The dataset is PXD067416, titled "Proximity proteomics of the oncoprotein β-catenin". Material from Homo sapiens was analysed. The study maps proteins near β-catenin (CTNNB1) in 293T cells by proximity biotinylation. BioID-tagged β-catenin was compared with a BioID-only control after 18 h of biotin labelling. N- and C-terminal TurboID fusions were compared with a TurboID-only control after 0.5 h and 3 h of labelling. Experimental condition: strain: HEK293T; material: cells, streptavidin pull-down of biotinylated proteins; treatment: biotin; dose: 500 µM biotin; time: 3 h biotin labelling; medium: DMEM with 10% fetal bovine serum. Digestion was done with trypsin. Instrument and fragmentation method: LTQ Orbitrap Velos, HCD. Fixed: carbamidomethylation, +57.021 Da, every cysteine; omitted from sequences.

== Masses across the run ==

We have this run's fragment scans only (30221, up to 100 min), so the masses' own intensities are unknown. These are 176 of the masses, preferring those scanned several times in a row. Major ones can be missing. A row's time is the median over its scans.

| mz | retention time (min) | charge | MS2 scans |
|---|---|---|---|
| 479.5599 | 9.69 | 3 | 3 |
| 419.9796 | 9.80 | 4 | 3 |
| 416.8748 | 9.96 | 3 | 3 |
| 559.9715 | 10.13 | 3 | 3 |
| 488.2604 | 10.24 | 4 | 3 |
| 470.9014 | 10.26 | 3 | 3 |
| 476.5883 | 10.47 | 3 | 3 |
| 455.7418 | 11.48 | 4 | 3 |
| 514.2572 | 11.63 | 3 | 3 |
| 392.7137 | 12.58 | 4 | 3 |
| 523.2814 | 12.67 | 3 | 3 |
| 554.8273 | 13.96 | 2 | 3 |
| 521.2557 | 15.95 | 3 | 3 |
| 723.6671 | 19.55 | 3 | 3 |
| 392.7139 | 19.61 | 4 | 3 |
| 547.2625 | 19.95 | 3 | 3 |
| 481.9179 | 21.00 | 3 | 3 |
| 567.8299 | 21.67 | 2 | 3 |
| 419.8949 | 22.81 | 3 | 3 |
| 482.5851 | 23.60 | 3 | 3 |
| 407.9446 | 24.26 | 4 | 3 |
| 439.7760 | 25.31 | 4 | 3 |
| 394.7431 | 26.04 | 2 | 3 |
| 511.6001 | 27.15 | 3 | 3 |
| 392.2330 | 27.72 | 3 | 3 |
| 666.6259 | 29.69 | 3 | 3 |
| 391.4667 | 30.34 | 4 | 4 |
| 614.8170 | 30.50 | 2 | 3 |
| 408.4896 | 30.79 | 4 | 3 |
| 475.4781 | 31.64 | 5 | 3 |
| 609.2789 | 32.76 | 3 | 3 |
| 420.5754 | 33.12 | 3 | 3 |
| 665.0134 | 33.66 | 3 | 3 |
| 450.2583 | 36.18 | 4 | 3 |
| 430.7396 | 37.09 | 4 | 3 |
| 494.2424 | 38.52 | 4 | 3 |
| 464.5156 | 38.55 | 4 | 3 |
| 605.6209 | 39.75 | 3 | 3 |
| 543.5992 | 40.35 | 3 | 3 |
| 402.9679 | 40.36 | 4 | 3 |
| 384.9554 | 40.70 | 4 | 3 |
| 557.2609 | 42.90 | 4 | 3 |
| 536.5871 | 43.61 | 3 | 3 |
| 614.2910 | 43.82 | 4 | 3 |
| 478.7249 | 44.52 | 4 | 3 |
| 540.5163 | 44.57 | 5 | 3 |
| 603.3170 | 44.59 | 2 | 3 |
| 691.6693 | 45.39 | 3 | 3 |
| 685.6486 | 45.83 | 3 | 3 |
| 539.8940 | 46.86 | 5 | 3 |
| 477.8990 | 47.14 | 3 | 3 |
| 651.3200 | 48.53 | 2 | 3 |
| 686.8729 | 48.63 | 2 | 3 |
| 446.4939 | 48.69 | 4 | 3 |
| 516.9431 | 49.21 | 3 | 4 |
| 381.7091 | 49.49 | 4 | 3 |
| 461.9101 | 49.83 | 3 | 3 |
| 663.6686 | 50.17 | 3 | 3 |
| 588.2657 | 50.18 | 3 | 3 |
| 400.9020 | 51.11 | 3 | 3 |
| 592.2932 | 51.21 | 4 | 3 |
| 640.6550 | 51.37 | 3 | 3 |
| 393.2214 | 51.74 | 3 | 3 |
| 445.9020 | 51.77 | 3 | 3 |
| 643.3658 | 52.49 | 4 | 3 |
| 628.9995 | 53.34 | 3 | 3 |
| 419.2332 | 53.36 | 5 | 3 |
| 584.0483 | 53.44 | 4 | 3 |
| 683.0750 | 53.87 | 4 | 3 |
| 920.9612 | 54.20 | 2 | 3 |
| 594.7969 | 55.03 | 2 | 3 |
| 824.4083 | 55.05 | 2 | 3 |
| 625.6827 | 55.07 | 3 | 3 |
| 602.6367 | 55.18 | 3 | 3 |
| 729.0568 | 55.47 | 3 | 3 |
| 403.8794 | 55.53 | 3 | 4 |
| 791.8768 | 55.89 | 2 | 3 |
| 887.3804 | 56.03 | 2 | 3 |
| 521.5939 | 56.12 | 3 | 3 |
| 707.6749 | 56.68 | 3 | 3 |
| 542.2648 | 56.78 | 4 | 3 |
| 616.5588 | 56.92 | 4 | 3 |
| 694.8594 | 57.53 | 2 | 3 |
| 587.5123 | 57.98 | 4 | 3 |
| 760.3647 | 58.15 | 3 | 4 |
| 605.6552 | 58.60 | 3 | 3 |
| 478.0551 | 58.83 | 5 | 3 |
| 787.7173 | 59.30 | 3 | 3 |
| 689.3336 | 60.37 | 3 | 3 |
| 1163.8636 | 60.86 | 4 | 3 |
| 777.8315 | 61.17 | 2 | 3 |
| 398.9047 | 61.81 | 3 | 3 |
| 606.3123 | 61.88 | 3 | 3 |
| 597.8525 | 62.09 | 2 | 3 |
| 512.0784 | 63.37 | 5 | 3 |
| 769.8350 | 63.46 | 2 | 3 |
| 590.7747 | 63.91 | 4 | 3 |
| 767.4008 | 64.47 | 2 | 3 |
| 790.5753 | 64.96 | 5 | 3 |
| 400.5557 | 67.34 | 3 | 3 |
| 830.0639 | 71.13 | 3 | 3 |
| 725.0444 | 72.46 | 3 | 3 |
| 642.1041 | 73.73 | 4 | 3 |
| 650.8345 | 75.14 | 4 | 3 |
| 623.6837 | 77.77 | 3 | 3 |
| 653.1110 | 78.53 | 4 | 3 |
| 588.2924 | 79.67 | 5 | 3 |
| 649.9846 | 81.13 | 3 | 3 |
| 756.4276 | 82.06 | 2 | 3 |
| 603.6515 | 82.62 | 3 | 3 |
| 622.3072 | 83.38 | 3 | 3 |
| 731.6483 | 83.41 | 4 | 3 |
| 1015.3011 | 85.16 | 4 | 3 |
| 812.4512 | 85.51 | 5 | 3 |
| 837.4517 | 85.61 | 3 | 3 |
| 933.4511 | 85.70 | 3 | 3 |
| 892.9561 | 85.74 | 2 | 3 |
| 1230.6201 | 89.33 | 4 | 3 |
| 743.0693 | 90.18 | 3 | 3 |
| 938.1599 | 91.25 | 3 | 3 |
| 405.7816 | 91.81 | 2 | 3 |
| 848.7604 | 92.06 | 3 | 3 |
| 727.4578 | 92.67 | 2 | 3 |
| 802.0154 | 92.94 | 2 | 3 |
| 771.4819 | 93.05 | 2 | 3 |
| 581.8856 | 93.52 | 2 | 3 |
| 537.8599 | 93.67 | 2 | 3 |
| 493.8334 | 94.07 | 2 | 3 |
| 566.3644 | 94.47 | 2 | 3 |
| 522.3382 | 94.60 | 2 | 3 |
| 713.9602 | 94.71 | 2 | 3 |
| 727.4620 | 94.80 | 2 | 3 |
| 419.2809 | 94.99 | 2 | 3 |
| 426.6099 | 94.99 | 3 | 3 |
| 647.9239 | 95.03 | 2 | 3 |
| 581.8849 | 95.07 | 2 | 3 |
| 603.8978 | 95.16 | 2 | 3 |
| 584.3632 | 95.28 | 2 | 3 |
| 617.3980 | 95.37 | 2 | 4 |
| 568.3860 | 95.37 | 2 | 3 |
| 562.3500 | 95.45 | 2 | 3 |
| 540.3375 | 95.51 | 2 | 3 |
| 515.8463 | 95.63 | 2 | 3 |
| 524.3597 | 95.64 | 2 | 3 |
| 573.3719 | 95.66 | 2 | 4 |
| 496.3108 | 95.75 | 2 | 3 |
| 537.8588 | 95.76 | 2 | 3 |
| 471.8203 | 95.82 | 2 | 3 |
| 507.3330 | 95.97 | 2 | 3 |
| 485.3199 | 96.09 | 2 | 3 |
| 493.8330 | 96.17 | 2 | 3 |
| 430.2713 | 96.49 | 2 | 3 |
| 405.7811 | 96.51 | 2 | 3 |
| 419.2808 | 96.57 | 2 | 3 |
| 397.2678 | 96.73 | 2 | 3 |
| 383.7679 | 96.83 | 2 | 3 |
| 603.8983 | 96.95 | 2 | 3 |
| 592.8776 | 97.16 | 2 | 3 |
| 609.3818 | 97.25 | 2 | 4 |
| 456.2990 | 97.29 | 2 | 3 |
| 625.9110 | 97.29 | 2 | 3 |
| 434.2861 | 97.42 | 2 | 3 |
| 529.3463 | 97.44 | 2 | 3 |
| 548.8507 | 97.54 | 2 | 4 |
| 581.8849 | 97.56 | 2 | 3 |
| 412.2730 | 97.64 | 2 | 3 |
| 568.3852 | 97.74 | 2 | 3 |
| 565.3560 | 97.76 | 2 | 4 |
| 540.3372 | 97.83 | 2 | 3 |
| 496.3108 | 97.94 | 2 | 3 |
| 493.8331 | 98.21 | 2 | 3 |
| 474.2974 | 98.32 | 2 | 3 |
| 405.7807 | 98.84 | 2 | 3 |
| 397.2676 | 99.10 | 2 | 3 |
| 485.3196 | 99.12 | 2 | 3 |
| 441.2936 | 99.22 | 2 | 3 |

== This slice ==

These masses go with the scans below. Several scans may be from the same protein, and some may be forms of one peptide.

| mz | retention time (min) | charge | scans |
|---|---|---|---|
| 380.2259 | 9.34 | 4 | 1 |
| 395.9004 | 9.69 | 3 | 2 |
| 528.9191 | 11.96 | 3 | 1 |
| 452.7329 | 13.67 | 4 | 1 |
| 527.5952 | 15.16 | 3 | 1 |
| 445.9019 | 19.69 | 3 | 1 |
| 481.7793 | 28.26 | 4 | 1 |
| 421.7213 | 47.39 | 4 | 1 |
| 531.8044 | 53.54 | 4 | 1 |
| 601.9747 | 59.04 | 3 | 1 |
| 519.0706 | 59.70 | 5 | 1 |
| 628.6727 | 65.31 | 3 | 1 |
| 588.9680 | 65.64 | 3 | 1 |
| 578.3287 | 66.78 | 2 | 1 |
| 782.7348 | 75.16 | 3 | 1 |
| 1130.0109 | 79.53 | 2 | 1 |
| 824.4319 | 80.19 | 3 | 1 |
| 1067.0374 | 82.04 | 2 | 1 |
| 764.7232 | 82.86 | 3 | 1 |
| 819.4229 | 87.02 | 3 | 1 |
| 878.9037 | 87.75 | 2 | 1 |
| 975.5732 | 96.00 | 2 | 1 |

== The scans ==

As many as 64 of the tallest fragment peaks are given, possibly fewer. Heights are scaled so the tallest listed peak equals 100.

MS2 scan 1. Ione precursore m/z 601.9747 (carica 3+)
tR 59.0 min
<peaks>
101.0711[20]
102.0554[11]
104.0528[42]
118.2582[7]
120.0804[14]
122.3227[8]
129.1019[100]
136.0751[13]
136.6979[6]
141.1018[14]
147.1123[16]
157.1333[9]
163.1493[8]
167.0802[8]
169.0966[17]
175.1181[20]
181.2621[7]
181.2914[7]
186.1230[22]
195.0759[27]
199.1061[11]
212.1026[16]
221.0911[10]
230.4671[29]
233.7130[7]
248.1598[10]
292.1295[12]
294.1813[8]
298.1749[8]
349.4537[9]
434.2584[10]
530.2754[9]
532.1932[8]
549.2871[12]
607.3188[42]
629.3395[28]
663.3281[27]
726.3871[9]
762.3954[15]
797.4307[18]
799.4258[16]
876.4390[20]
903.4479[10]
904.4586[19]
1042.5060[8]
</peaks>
Marked peaks: 147.1123 = y1+ +K; 248.1598 = y2+ +T; 434.2584 = y4+ +SV; 549.2871 = y5+ +D; 663.3281 = y6+ +N; 762.3954 = y7+ +V; 876.4390 = y8+ +N; 530.2754 = b5+; 629.3395 = b6+ +V; 726.3871 = b7+ +P; 797.4307 = b8+ +A; 1042.5060 = b10+ +MN; 129.1019 = y1-H2O+; 120.0804 = b3-H2O++; 101.0711 = a2+; 104.0528 = immonium M
Leading candidate: AGKLCVPAMNVNDSVTK
ID confidence: 99%
Competing matches: none found

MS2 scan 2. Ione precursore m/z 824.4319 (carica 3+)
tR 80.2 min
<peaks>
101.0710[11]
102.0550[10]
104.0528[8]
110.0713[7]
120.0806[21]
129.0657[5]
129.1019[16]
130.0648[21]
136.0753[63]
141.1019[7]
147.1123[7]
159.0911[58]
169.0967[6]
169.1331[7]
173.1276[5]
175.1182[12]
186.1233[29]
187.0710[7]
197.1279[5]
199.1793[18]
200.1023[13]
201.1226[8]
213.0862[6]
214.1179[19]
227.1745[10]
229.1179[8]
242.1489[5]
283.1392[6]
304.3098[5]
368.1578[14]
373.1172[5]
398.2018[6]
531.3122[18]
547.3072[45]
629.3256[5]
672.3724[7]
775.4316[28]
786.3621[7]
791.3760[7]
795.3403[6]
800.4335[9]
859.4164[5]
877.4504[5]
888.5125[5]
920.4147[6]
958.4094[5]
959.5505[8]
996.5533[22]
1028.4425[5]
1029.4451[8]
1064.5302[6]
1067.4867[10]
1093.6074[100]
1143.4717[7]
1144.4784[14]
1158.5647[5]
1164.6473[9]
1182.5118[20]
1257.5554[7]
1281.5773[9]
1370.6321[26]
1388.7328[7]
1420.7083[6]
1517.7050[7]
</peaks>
Marked peaks: 175.1182 = y1+ +R; 672.3724 = y6+; 800.4335 = y7+ +Q; 996.5533 = y9+ +PV; 1093.6074 = y10+ +P; 547.3072 = y10++; 1164.6473 = y11+ +A; 214.1179 = b2+ +NV; 629.3256 = b6+; 283.1392 = b3-H2O+; 186.1233 = a2+; 141.1019 = int(AP-CO); 169.0967 = int(AP); 169.1331 = int(PV-CO); 173.1276 = int(SI-CO); 197.1279 = int(PV); 200.1023 = int(QA); 201.1226 = int(SI); 101.0710 = immonium Q; 102.0550 = immonium E; 136.0753 = immonium Y; 159.0911 = immonium W
Leading candidate: NVSINTVTYEWAPPVQNQALAR
ID confidence: 90%
Competing matches: none found

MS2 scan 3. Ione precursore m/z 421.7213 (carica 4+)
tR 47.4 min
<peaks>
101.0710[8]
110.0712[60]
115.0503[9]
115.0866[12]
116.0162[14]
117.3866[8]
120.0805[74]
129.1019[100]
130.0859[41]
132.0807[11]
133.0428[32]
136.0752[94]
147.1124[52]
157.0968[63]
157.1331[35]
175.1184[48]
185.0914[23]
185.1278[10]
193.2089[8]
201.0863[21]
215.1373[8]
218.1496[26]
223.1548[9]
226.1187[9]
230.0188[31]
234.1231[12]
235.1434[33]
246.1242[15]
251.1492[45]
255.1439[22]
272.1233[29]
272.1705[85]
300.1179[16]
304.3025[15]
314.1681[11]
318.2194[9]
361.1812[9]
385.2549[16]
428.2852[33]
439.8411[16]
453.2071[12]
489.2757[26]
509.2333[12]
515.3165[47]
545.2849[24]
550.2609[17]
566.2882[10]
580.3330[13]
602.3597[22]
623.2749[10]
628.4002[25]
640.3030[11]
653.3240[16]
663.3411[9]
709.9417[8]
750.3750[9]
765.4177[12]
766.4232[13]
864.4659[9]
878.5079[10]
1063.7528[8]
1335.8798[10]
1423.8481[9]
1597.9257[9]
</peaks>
Marked peaks: 175.1184 = y1+ +R; 272.1705 = y2+ +P; 385.2549 = y3+ +I; 545.2849 = y4+ +C; 251.1492 = b2+ +LH; 509.2333 = b4+ +EE; 623.2749 = b5+ +N; 255.1439 = y2-NH3+; 223.1548 = a2+; 101.0710 = immonium Q; 110.0712 = immonium H; 120.0805 = immonium F; 133.0428 = immonium C(cam)
Leading candidate: LHEENKQFLCIPR
ID confidence: 99%
Competing matches: none found
Probable second peptide in the scan: SPSDLHISPLAK/3 at m/z 422.23, with 147.1124 = y1+; 185.0914 = b2+; 218.1496 = y2+; 272.1233 = b3+; 428.2852 = y4+; 515.3165 = y5+; 628.4002 = y6+; 750.3750 = b7+

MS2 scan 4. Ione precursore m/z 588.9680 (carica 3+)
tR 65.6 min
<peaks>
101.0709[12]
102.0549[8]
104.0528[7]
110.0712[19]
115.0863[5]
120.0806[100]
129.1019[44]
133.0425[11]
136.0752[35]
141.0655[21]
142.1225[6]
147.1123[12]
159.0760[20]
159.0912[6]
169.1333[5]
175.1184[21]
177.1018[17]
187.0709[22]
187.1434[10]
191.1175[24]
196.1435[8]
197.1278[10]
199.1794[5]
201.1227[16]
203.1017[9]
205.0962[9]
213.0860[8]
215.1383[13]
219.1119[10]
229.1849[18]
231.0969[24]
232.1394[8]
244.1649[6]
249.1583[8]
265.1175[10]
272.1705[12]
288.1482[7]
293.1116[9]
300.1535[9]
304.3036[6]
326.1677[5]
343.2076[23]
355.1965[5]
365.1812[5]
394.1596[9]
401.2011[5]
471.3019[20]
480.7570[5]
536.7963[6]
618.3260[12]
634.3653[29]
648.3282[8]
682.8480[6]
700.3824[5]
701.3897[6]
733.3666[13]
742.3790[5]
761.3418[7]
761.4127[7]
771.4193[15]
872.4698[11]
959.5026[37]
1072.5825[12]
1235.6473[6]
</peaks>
Marked peaks: 175.1184 = y1+ +R; 272.1705 = y2+ +P; 343.2076 = y3+ +A; 471.3019 = y4+ +K; 634.3653 = y5+ +Y; 771.4193 = y6+ +H; 872.4698 = y7+ +T; 959.5026 = y8+ +S; 1072.5825 = y9+ +L; 536.7963 = y9++; 1235.6473 = y10+ +Y; 618.3260 = y10++; 682.8480 = y11++ +E; 733.3666 = y12++ +T; 187.0709 = b2+ +AD; 300.1535 = b3+ +L; 401.2011 = b4+ +T; 159.0760 = a2+; 394.1596 = int(TEY); 102.0549 = immonium E; 110.0712 = immonium H; 136.0752 = immonium Y
Leading candidate: ADLTEYLSTHYKAPR
ID confidence: 99%
Competing matches: none found

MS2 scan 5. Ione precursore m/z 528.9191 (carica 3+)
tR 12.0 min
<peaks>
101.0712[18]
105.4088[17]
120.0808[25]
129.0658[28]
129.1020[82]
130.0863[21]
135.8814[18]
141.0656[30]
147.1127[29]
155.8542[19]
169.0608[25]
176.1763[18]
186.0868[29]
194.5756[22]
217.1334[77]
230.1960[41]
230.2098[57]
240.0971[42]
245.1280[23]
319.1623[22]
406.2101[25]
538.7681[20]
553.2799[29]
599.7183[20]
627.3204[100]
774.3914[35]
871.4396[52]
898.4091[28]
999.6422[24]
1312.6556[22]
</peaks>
Marked peaks: 147.1127 = y1+ +K; 406.2101 = y3+ +CV; 553.2799 = y4+ +F; 898.4091 = y8+; 129.1020 = y1-H2O+; 130.0863 = y1-NH3+; 240.0971 = b2-NH3+; 101.0712 = a1+; 120.0808 = immonium F
Leading candidate: QQTNSKGSSNFCVK
ID confidence: 90%
Competing matches: none found

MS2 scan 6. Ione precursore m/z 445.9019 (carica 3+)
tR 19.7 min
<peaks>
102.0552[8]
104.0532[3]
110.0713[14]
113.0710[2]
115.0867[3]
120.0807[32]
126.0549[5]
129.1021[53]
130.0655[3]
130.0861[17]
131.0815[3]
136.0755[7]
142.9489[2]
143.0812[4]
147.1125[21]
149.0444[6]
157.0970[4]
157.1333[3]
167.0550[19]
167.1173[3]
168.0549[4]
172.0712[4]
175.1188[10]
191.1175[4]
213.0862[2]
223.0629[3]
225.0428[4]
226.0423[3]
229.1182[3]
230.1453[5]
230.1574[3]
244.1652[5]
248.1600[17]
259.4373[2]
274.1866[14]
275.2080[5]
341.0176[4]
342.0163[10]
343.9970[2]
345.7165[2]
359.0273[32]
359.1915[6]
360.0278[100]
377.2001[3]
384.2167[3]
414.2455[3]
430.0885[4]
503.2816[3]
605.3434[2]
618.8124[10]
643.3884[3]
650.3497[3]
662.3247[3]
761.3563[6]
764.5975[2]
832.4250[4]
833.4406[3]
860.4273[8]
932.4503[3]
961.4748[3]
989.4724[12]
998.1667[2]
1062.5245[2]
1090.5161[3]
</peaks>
Marked peaks: 147.1125 = y1+ +K; 248.1600 = y2+ +T; 377.2001 = y3+ +E; 618.8124 = y11++; 157.0970 = b2+ +VG; 662.3247 = b6+; 860.4273 = b8+ +PT; 130.0861 = y1-NH3+; 359.1915 = y3-H2O+; 129.1021 = a2+; 832.4250 = a8+; 102.0552 = immonium E; 136.0755 = immonium Y
Leading candidate: VGYREGPTVETK
ID confidence: 99%
Competing matches: none found

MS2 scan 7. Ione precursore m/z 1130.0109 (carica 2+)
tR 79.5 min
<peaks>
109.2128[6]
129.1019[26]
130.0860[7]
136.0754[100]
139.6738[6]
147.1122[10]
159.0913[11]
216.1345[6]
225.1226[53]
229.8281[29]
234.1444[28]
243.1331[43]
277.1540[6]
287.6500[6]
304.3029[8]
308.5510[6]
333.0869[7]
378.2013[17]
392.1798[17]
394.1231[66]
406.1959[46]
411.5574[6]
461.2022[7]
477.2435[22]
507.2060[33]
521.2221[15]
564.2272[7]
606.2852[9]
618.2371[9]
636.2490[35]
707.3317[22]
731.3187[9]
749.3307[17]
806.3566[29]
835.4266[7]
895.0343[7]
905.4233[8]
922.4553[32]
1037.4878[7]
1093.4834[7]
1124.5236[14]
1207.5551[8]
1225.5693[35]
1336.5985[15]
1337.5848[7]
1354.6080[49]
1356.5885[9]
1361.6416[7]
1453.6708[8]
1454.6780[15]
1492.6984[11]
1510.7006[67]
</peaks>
Marked peaks: 147.1122 = y1+ +K; 234.1444 = y2+ +S; 477.2435 = y4+ +GW; 606.2852 = y5+ +E; 707.3317 = y6+ +T; 835.4266 = y7+ +K; 922.4553 = y8+ +S; 1037.4878 = y9+ +D; 1124.5236 = y10+ +S; 1225.5693 = y11+ +T; 1354.6080 = y12+ +E; 1453.6708 = y13+ +V; 1510.7006 = y14+ +G; 243.1331 = b2+ +[+42.0106]-SL; 406.1959 = b3+ +Y; 521.2221 = b4+ +D; 636.2490 = b5+ +D; 749.3307 = b6+ +L; 806.3566 = b7+ +G; 905.4233 = b8+ +V; 129.1019 = y1-H2O+; 130.0860 = y1-NH3+; 216.1345 = y2-H2O+; 1207.5551 = y11-H2O+; 1336.5985 = y12-H2O+; 1492.6984 = y14-H2O+; 225.1226 = b2-H2O+; 618.2371 = b5-H2O+; 731.3187 = b6-H2O+; 378.2013 = a3+; 277.1540 = int(LY); 392.1798 = int(LYD); 394.1231 = int(YDD); 507.2060 = int(LYDD); 136.0754 = immonium Y; 159.0913 = immonium W
Leading candidate: [+42.0106]-SLYDDLGVETSDSKTEGWSK
ID confidence: 90%
Competing matches: none found

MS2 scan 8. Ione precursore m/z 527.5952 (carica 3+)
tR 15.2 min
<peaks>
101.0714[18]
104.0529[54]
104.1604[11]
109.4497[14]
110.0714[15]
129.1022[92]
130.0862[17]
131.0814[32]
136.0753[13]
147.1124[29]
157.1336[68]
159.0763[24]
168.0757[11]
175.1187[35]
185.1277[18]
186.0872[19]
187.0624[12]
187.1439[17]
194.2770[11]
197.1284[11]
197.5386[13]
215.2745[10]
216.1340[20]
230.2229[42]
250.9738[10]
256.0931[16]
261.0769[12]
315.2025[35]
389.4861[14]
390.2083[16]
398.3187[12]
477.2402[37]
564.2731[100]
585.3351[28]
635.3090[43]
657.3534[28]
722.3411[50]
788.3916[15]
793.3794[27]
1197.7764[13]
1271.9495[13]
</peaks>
Marked peaks: 175.1187 = y1+ +R; 390.2083 = y3+ +SQ; 477.2402 = y4+ +S; 564.2731 = y5+ +S; 635.3090 = y6+ +A; 722.3411 = y7+ +S; 793.3794 = y8+ +A; 185.1277 = b2+ +AL; 657.3534 = b6+; 788.3916 = b7+ +M; 157.1336 = a2+; 131.0814 = int(AS-CO); 159.0763 = int(AS); 216.1340 = int(SK); 101.0714 = immonium Q; 104.0529 = immonium M
Leading candidate: ALSKQEMASASSSQR
ID confidence: 99%
Competing matches: none found

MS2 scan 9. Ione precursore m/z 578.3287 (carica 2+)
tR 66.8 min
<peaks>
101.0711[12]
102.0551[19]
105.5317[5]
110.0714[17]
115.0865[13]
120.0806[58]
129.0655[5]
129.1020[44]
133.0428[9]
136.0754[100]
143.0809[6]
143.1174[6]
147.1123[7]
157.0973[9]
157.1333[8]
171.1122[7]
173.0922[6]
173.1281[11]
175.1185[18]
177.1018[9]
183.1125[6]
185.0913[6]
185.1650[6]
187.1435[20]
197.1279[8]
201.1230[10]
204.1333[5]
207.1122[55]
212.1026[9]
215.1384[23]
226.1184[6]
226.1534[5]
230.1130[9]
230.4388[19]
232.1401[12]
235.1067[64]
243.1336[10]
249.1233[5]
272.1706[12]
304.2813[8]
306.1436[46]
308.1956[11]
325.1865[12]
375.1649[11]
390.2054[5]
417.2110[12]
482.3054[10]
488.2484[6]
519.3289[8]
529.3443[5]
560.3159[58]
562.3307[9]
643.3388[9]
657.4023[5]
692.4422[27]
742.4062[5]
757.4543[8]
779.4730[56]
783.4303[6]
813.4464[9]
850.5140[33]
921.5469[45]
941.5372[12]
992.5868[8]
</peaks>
Marked peaks: 175.1185 = y1+ +R; 272.1706 = y2+ +P; 482.3054 = y4+ +PL; 692.4422 = y6+ +LP; 779.4730 = y7+ +S; 850.5140 = y8+ +A; 921.5469 = y9+ +A; 992.5868 = y10+ +A; 235.1067 = b2+ +YA; 306.1436 = b3+ +A; 562.3307 = y5-NH3+; 207.1122 = a2+; 115.0865 = int(AA-CO); 143.0809 = int(AA); 173.1281 = int(SL-CO); 183.1125 = int(SL-H2O); 201.1230 = int(SL); 212.1026 = int(AAS-H2O); 230.1130 = int(AAS); 308.1956 = int(LPP); 136.0754 = immonium Y
Leading candidate: YAAASLPPLPR
ID confidence: 99%
Competing matches: none found

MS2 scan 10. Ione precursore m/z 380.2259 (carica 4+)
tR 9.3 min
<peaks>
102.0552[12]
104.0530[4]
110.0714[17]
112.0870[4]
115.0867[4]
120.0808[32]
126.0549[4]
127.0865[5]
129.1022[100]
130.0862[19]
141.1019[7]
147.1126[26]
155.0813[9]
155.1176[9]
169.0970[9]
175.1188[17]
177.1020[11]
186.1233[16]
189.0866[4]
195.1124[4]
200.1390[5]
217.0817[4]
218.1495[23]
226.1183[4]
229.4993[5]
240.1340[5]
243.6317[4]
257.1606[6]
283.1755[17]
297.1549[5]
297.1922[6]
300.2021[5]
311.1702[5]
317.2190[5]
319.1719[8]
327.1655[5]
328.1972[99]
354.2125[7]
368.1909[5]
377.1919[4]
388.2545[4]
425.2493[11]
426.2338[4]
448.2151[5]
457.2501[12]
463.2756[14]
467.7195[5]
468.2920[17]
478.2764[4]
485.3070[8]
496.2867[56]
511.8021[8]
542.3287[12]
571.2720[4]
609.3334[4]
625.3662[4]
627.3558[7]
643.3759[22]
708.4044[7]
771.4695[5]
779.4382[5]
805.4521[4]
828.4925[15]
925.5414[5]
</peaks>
Marked peaks: 147.1126 = y1+ +K; 218.1495 = y2+ +A; 317.2190 = y3+ +V; 388.2545 = y4+ +A; 485.3070 = y5+ +P; 542.3287 = y6+ +G; 643.3759 = y7+ +T; 771.4695 = y8+ +K; 828.4925 = y9+ +G; 925.5414 = y10+ +P; 463.2756 = y10++; 511.8021 = y11++ +P; 186.1233 = b2+ +KG; 257.1606 = b3+ +A; 328.1972 = b4+ +A; 425.2493 = b5+ +P; 496.2867 = b6+ +A; 129.1022 = y1-H2O+; 130.0862 = y1-NH3+; 200.1390 = y2-H2O+; 625.3662 = y7-H2O+; 169.0970 = b2-NH3+; 240.1340 = b3-NH3+; 120.0808 = b3-H2O++; 311.1702 = b4-NH3+; 478.2764 = b6-H2O+; 300.2021 = a4+; 468.2920 = a6+; 127.0865 = int(PG-CO); 155.0813 = int(PG); 195.1124 = int(PP); 226.1183 = int(GPA); 283.1755 = int(PGK); 297.1549 = int(GAAP); 327.1655 = int(TGPA)
Leading candidate: KGAAPAPPGKTGPAVAK
ID confidence: 99%
Competing matches: none found

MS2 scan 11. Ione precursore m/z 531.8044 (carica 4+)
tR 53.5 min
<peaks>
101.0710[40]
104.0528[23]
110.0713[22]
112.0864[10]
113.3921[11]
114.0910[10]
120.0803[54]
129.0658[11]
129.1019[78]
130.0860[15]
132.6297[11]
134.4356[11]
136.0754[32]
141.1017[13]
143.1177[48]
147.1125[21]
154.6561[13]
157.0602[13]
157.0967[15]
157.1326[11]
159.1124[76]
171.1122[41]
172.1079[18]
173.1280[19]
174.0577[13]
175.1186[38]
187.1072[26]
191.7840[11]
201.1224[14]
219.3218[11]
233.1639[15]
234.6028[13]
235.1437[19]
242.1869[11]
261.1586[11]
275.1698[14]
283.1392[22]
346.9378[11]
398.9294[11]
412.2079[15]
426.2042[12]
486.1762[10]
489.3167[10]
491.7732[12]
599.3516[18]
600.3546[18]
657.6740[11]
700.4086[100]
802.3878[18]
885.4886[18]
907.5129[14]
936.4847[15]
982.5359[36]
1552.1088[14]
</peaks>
Marked peaks: 175.1186 = y1+ +R; 489.3167 = y4+ +SVK; 700.4086 = y6+ +PN; 885.4886 = y8+ +GQ; 982.5359 = y9+ +P; 491.7732 = y9++; 171.1122 = b2+ +IG; 143.1177 = a2+; 283.1392 = int(PGQ); 101.0710 = immonium Q; 112.0864 = immonium R-NH3
Leading candidate: IGLSLKLGASNSPGQPNSVKR as its M+1 isotope
ID confidence: 85%
Competing matches: none found

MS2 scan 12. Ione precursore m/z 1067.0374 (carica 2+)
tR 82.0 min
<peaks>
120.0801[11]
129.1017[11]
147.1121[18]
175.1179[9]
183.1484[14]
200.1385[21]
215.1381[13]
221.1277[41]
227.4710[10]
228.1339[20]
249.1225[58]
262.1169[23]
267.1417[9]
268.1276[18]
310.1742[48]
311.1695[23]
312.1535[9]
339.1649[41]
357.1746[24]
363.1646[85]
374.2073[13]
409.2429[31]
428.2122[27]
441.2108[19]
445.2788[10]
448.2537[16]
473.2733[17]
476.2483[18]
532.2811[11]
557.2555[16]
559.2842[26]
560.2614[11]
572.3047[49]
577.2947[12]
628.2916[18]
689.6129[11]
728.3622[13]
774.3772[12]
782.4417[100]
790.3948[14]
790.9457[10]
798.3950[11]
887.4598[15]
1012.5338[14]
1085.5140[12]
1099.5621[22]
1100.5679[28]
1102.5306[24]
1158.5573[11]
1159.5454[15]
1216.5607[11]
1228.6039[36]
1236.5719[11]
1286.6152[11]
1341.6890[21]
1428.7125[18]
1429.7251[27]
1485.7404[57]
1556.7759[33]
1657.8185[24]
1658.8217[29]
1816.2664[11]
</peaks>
Marked peaks: 147.1121 = y1+ +K; 310.1742 = y2+ +Y; 409.2429 = y3+ +V; 572.3047 = y4+ +Y; 782.4417 = y6+ +PI; 1012.5338 = y8+ +TE; 1099.5621 = y9+ +S; 1228.6039 = y10+ +E; 1341.6890 = y11+ +L; 1428.7125 = y12+ +S; 1485.7404 = y13+ +G; 1556.7759 = y14+ +A; 1657.8185 = y15+ +T; 249.1225 = b2+ +TF; 363.1646 = b3+ +N; 476.2483 = b4+ +L; 577.2947 = b5+ +T; 129.1017 = y1-H2O+; 559.2842 = b5-H2O+; 774.3772 = b8-H2O+; 887.4598 = b9-H2O+; 221.1277 = a2+; 448.2537 = a4+; 200.1385 = int(NL-CO); 215.1381 = int(LT); 228.1339 = int(NL); 262.1169 = int(FN); 374.2073 = int(PIY); 473.2733 = int(PIYV); 120.0801 = immonium F; 1100.5679 = y9+ 13C; 1429.7251 = y12+ 13C; 1658.8217 = y15+ 13C
Leading candidate: TFNLTAGSLESTEPIYVYK
ID confidence: 99%
Competing matches: none found

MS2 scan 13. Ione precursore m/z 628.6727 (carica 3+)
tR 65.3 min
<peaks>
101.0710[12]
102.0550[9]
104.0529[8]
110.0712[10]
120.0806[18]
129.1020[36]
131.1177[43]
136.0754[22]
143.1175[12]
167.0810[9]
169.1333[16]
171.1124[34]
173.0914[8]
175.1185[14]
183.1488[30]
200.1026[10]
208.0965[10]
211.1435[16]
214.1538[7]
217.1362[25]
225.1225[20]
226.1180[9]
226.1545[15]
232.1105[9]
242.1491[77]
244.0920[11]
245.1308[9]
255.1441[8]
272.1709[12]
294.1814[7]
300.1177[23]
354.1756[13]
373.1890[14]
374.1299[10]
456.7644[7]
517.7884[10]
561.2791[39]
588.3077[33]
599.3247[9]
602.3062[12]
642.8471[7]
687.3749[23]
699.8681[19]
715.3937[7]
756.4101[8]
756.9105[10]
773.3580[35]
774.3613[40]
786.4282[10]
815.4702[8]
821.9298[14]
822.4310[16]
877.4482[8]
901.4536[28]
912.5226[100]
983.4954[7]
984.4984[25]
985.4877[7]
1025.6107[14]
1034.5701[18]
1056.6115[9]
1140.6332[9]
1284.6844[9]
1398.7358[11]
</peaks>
Marked peaks: 175.1185 = y1+ +R; 272.1709 = y2+ +P; 588.3077 = y5+ +STQ; 687.3749 = y6+ +V; 815.4702 = y7+ +K; 912.5226 = y8+ +P; 456.7644 = y8++; 1025.6107 = y9+ +L; 1140.6332 = y10+ +D; 1284.6844 = y12+ +GS; 642.8471 = y12++; 1398.7358 = y13+ +N; 699.8681 = y13++; 756.4101 = y14++ +I; 821.9298 = y15++ +M; 242.1491 = b2+ +IQ; 373.1890 = b3+ +M; 255.1441 = y2-NH3+; 877.4482 = y16-NH3++; 225.1225 = b2-NH3+; 214.1538 = a2+; 374.1299 = int(NGSD); 101.0710 = immonium Q; 104.0529 = immonium M; 756.9105 = y14++ 13C; 822.4310 = y15++ 13C
Leading candidate: IQMINGSDLPKVSTQPR
ID confidence: 99%
Competing matches: none found

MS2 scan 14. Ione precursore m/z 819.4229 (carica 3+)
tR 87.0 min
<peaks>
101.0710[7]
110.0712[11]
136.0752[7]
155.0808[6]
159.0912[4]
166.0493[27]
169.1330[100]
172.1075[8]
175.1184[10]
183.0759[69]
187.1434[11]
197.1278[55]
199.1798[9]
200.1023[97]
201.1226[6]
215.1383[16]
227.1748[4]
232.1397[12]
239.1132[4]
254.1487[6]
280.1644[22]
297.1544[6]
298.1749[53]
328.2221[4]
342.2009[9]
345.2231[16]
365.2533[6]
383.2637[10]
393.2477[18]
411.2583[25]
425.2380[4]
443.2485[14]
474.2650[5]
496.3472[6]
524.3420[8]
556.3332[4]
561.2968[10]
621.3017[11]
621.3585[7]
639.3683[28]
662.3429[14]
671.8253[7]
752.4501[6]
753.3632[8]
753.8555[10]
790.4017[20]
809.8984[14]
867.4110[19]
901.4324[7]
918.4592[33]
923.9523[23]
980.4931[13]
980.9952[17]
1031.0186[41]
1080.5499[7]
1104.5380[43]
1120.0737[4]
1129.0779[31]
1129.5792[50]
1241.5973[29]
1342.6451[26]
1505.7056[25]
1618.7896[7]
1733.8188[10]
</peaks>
Marked peaks: 175.1184 = y1+ +R; 232.1397 = y2+ +G; 345.2231 = y3+ +L; 474.2650 = y4+ +E; 561.2968 = y5+ +S; 662.3429 = y6+ +T; 790.4017 = y7+ +Q; 918.4592 = y8+ +Q; 1104.5380 = y9+ +W; 1241.5973 = y10+ +H; 621.3017 = y10++; 1342.6451 = y11+ +T; 671.8253 = y11++; 1505.7056 = y12+ +Y; 753.3632 = y12++; 1618.7896 = y13+ +I; 809.8984 = y13++; 1733.8188 = y14+ +D; 867.4110 = y14++; 923.9523 = y15++ +L; 980.4931 = y16++ +L; 1031.0186 = y17++ +T; 1080.5499 = y18++ +V; 1129.0779 = y19++ +P; 200.1023 = b2+ +AQ; 297.1544 = b3+ +P; 901.4324 = y8-NH3+; 1120.0737 = y19-H2O++; 183.0759 = b2-NH3+; 172.1075 = a2+; 169.1330 = int(PV-CO); 187.1434 = int(TL-CO); 197.1278 = int(PV); 199.1798 = int(LL-CO); 201.1226 = int(VT); 215.1383 = int(TL); 227.1748 = int(LL); 239.1132 = int(TH); 280.1644 = int(PVT-H2O); 298.1749 = int(PVT); 328.2221 = int(TLL); 342.2009 = int(LLD); 411.2583 = int(PVTL); 443.2485 = int(TLLD); 524.3420 = int(PVTLL); 639.3683 = int(PVTLLD); 101.0710 = immonium Q; 110.0712 = immonium H; 136.0752 = immonium Y; 159.0912 = immonium W; 980.9952 = y16++ 13C; 1129.5792 = y19++ 13C
Leading candidate: AQPVTLLDIYTHWQQTSELGR
ID confidence: 99%
Competing matches: none found

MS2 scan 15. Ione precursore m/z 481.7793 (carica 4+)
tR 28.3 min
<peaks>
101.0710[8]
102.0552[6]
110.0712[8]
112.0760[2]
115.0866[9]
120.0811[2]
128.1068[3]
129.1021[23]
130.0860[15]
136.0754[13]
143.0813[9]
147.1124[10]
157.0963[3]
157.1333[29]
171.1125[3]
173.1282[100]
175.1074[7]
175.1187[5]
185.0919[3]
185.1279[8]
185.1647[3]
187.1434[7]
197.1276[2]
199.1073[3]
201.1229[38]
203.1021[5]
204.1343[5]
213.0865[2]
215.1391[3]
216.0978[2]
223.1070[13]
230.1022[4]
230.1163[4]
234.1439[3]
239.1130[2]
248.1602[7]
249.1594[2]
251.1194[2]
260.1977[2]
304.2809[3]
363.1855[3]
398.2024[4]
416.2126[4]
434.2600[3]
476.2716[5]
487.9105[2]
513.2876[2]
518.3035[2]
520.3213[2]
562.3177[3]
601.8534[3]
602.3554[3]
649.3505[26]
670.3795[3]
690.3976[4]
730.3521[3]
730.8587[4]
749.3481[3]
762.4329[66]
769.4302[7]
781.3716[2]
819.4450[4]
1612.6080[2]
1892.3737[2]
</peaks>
Marked peaks: 175.1187 = y1+ +R; 762.4329 = y6+; 670.3795 = y11++; 201.1229 = b2+ +SI; 173.1282 = a2+; 120.0811 = immonium F
Leading candidate: SISLAIGLFFLM[+15.9949]DVLLR
ID confidence: 35%
Competing matches: none found

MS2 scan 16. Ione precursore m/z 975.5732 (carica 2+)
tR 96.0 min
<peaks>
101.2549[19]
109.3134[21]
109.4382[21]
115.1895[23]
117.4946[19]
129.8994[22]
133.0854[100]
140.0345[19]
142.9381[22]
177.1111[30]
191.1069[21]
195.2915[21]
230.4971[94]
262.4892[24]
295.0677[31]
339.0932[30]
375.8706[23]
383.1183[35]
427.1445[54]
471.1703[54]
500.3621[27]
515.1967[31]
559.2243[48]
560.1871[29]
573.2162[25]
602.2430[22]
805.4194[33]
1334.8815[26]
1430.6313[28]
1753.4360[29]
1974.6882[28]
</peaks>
Marked peaks: 1334.8815 = y11+
Leading candidate: AEEAGGTRLEPLKPLKIK
ID confidence: 55%
Competing matches: none found

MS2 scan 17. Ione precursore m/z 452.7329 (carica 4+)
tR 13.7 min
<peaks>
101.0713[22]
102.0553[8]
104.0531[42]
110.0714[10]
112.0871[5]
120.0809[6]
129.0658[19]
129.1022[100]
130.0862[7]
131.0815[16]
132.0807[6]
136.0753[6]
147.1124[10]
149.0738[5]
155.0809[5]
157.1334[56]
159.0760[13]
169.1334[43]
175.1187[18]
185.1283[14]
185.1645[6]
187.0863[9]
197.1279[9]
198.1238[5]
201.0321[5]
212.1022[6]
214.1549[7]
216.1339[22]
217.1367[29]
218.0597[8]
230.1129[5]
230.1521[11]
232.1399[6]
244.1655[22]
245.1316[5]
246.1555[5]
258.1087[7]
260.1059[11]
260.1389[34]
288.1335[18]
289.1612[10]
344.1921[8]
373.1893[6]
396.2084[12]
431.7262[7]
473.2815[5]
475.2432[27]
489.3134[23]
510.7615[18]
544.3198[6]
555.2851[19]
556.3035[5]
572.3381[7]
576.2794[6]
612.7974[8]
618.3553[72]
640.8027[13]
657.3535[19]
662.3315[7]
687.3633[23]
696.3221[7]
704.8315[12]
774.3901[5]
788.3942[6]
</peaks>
Compared with scan 8, this peptide measures about 227.14 Da heavier. Recurring here: that scan's b2+, b6+, b7+ and y1+.
Marked peaks: 175.1187 = y1+ +R; 232.1399 = y2+ +G; 396.2084 = y7++; 431.7262 = y8++ +A; 475.2432 = y9++ +S; 510.7615 = y10++ +A; 576.2794 = y11++ +M; 640.8027 = y12++ +E; 704.8315 = y13++ +Q; 185.1283 = b2+ +AL; 657.3535 = b6+; 788.3942 = b7+ +M; 774.3901 = y7-NH3+; 696.3221 = y13-NH3++; 157.1334 = a2+; 244.1655 = a3+; 212.1022 = int(ASA-H2O); 230.1129 = int(ASA); 344.1921 = int(SKQ); 101.0713 = immonium Q; 102.0553 = immonium E; 104.0531 = immonium M; 112.0871 = immonium R-NH3
Leading candidate: ALSKQEMASASSSQR[+14.0157]GR
ID confidence: 80%
Competing matches: none found

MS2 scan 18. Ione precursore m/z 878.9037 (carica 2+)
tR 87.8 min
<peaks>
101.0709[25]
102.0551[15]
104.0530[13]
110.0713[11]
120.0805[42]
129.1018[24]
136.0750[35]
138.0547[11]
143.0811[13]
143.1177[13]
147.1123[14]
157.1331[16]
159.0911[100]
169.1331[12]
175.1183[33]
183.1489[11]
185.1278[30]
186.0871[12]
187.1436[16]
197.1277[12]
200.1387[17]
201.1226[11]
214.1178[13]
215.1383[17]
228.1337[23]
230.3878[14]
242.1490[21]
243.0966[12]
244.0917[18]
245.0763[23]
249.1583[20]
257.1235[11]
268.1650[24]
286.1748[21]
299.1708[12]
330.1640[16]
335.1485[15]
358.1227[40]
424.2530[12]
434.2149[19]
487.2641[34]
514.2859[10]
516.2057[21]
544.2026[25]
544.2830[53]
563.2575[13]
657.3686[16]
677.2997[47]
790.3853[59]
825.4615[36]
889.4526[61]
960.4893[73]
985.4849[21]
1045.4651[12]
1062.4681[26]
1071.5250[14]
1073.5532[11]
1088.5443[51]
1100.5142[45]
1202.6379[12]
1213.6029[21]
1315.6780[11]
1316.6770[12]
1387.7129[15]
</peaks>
Marked peaks: 147.1123 = y1+ +K; 487.2641 = y4+ +PGW; 544.2830 = y5+ +G; 657.3686 = y6+ +L; 825.4615 = y8+ +PA; 985.4849 = y9+ +C; 1100.5142 = y10+ +D; 1213.6029 = y11+ +L; 243.0966 = b2+ +[+42.0106]-AE; 358.1227 = b3+ +D; 544.2026 = b4+ +W; 129.1018 = y1-H2O+; 516.2057 = a4+; 242.1490 = int(ALG); 268.1650 = int(LGP); 102.0551 = immonium E; 159.0911 = immonium W
Leading candidate: [+42.0106]-AEDWLDCPALGPGWK
ID confidence: 99%
Competing matches: none found

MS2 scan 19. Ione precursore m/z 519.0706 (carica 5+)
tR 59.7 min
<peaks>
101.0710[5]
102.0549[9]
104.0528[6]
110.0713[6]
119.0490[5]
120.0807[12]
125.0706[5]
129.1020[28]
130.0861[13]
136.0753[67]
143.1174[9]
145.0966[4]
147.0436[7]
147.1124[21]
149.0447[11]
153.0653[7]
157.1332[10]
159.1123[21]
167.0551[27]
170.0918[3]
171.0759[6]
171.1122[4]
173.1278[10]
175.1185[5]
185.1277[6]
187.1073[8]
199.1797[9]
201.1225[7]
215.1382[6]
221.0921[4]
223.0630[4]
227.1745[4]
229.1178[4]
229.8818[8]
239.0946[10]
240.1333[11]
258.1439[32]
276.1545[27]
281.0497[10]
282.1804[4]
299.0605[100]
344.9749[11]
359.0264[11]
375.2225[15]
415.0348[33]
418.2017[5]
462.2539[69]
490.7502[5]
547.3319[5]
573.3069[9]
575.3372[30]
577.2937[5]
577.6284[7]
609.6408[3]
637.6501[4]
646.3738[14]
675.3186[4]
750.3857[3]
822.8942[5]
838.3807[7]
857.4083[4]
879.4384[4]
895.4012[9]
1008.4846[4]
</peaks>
Marked peaks: 147.1124 = y1+ +K; 276.1545 = y2+ +E; 375.2225 = y3+ +V; 462.2539 = y4+ +S; 575.3372 = y5+ +L; 646.3738 = y6+ +A; 221.0921 = b2+ +YG; 838.3807 = b7+; 895.4012 = b8+ +G; 1008.4846 = b9+ +L; 822.8942 = b15++; 879.4384 = b16++ +L; 129.1020 = y1-H2O+; 130.0861 = y1-NH3+; 258.1439 = y2-H2O+; 143.1174 = int(GL-CO); 157.1332 = int(AL-CO); 159.1123 = int(SV-CO); 171.1122 = int(GL); 173.1278 = int(LS-CO); 185.1277 = int(AL); 187.1073 = int(SV); 201.1225 = int(LS); 229.1178 = int(VE); 101.0710 = immonium Q; 102.0549 = immonium E; 110.0713 = immonium H; 120.0807 = immonium F; 136.0753 = immonium Y
Leading candidate: YGFREGQGLGKHEQGLSTALSVEK
ID confidence: 99%
Competing matches: none found

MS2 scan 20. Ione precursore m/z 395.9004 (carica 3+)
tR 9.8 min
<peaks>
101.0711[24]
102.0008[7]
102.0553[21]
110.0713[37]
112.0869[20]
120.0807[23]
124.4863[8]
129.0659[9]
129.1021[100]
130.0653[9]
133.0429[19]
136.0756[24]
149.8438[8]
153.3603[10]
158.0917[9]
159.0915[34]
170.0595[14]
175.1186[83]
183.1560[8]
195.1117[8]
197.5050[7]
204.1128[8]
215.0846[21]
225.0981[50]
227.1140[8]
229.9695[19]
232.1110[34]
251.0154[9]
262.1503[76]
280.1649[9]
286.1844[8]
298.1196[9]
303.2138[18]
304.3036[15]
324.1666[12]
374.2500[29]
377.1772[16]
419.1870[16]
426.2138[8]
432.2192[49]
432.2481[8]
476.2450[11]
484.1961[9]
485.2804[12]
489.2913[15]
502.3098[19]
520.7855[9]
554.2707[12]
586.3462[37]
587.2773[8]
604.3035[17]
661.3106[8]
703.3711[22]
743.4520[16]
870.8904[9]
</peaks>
Marked peaks: 175.1186 = y1+ +R; 303.2138 = y2+ +K; 374.2500 = y3+ +A; 502.3098 = y4+ +Q; 743.4520 = y6+ +QL; 158.0917 = b2++ +KW; 286.1844 = y2-NH3+; 485.2804 = y4-NH3+; 520.7855 = y8-NH3++; 426.2138 = b3-NH3+; 554.2707 = b4-NH3+; 101.0711 = immonium Q; 112.0869 = immonium R-NH3; 159.0915 = immonium W
Leading candidate: KWQQLQAKR
ID confidence: 99%
Competing matches: none found

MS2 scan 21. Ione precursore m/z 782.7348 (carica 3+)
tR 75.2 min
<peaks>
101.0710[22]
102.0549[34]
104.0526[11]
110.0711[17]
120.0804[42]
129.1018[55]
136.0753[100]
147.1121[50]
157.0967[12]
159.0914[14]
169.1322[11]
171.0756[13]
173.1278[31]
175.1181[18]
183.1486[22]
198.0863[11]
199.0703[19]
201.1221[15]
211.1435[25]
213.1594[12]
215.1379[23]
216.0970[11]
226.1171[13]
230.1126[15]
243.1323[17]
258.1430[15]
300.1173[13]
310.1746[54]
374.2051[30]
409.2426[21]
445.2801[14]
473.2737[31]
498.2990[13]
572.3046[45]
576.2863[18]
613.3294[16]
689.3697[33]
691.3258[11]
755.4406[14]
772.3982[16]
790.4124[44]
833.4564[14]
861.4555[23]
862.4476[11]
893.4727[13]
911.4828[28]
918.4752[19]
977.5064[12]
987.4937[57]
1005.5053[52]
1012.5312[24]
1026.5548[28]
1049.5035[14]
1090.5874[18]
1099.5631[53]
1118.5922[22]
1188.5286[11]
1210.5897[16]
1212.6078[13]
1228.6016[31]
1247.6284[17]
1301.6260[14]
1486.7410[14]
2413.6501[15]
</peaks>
Relative to scan 12, this peptide measures about 213.12 Da heavier. Shared peaks include scan 12's y1+, y2+, y3+, y4+, y8+, y9+ and y10+. Shifted by that mass: scan 12's b3+ to 576.2863 (b5+ here), b4+ to 689.3697 (b6+ here), b5+ to 790.4124 (b7+ here).
Marked peaks: 147.1121 = y1+ +K; 310.1746 = y2+ +Y; 409.2426 = y3+ +V; 572.3046 = y4+ +Y; 911.4828 = y7+ +EPI; 1012.5312 = y8+ +T; 1099.5631 = y9+ +S; 1228.6016 = y10+ +E; 576.2863 = b5+; 689.3697 = b6+ +L; 790.4124 = b7+ +T; 861.4555 = b8+ +A; 918.4752 = b9+ +G; 1005.5053 = b10+ +S; 1118.5922 = b11+ +L; 1247.6284 = b12+ +E; 129.1018 = y1-H2O+; 893.4727 = y7-H2O+; 1210.5897 = y10-H2O+; 987.4937 = b10-H2O+; 833.4564 = a8+; 977.5064 = a10+; 173.1278 = int(SL-CO); 183.1486 = int(PI-CO); 198.0863 = int(AGS-H2O); 201.1221 = int(SL); 211.1435 = int(PI); 215.1379 = int(LT); 216.0970 = int(AGS); 230.1126 = int(TAG); 243.1323 = int(LE); 258.1430 = int(GSL); 374.2051 = int(PIY); 473.2737 = int(PIYV); 102.0549 = immonium E; 120.0804 = immonium F; 136.0753 = immonium Y
Leading candidate: GRTFNLTAGSLESTEPIYVYK
ID confidence: 99%
Competing matches: none found

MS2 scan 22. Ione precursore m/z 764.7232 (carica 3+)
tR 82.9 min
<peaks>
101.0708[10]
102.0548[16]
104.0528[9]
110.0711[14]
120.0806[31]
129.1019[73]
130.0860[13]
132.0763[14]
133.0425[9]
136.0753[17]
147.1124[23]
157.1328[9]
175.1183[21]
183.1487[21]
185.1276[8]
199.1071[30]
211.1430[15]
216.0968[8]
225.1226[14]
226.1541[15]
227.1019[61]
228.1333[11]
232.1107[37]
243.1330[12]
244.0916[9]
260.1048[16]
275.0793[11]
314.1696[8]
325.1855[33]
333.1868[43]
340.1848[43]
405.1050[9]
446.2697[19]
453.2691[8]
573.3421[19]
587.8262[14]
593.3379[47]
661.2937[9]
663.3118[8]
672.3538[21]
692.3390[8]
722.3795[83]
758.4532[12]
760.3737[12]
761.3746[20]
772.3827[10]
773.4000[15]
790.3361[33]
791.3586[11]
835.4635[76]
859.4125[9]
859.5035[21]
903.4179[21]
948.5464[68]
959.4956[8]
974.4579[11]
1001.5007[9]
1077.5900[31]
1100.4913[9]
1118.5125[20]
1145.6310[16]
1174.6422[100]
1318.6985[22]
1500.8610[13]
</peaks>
Marked peaks: 175.1183 = y1+ +R; 333.1868 = y3+ +GT; 446.2697 = y4+ +L; 593.3379 = y5+ +F; 722.3795 = y6+ +E; 835.4635 = y7+ +L; 948.5464 = y8+ +L; 1077.5900 = y9+ +E; 1174.6422 = y10+ +P; 587.8262 = y10++; 1318.6985 = y12+ +GS; 260.1048 = b2+ +CV; 661.2937 = b6+; 790.3361 = b7+ +E; 903.4179 = b8+ +L; 974.4579 = b9+ +A; 1118.5125 = b11+ +GS; 1100.4913 = b11-H2O+; 133.0425 = a1+; 232.1107 = a2+; 157.1328 = int(LA-CO); 185.1276 = int(LA); 199.1071 = int(PE-CO); 216.0968 = int(AGS); 225.1226 = int(EL-H2O); 227.1019 = int(PE); 243.1330 = int(EL); 314.1696 = int(AEL); 340.1848 = int(PEL); 453.2691 = int(PELL); 102.0548 = immonium E; 120.0806 = immonium F
Leading candidate: CVSKDAELAGSPELLEFLGTR
ID confidence: 99%
Competing matches: none found

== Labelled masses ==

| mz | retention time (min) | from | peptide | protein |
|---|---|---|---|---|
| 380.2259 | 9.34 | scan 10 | KGAAPAPPGKTGPAVAK | TCOF1 |
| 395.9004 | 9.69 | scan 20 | KWQQLQAKR | PRPF8 |
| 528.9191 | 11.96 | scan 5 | QQTNSKGSSNFCVK | AHCYL1 |
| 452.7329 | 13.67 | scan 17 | ALSKQEMASASSSQR[+14.0157]GR (uncertain) | HNRNPA1 (or a close relative), if the peptide is right |
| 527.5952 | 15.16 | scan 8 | ALSKQEMASASSSQR | HNRNPA1 (or a close relative) |
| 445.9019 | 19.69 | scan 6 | VGYREGPTVETK | KIAA1143 |
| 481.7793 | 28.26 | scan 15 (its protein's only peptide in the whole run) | SISLAIGLFFLM[+15.9949]DVLLR (only a guess) | TPTE2, if the peptide is right (rests on one peptide) |
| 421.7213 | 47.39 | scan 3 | LHEENKQFLCIPR | LSG1 |
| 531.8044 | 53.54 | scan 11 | IGLSLKLGASNSPGQPNSVKR as its M+1 isotope | RBM25 |
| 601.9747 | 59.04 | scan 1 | AGKLCVPAMNVNDSVTK | AHCYL1 (or a close relative) |
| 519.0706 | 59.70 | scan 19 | YGFREGQGLGKHEQGLSTALSVEK | RBM17 |
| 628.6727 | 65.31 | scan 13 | IQMINGSDLPKVSTQPR | LTV1 |
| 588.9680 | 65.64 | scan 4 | ADLTEYLSTHYKAPR | UQCRC1 |
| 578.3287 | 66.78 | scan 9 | YAAASLPPLPR | HS1BP3 |
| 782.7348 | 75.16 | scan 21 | GRTFNLTAGSLESTEPIYVYK | PDXDC1 |
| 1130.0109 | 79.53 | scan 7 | [+42.0106]-SLYDDLGVETSDSKTEGWSK | RBM17 |
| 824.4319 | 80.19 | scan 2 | NVSINTVTYEWAPPVQNQALAR | TES |
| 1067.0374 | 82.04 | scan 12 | TFNLTAGSLESTEPIYVYK | PDXDC1 |
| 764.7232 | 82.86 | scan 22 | CVSKDAELAGSPELLEFLGTR | HS1BP3 |
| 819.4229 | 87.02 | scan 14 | AQPVTLLDIYTHWQQTSELGR | TCOF1 |
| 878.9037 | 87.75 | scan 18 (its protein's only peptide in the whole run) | [+42.0106]-AEDWLDCPALGPGWK | MBD1 (rests on one peptide) |
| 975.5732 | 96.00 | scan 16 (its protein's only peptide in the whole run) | AEEAGGTRLEPLKPLKIK (uncertain) | PRR12, if the peptide is right (rests on one peptide) |

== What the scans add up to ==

- Scans 1 and 5: 2 peptides of S-adenosylhomocysteine hydrolase-like protein 1 (AHCYL1, O43865). These scans cover residues 95-108 and 268-284 of its 530 residues. 1 of the peptides could also come from a close relative.
- Scans 7 and 19: 2 peptides of Splicing factor 45 (RBM17, Q96I25). These scans cover residues 2-21 and 246-269 of its 401 residues.
- Scans 9 and 22: 2 peptides of HCLS1-binding protein 3 (HS1BP3, Q53T59). These scans cover residues 85-95 and 118-138 of its 392 residues.
- Scans 10 and 14: 2 peptides of Treacle protein (TCOF1, Q13428). These scans cover residues 41-61 and 384-400 of its 1488 residues.
- Scans 12 and 21: 2 peptides of Pyridoxal-dependent decarboxylase domain-containing protein 1 (PDXDC1, Q6P996). These scans cover residues 660-680 of its 788 residues.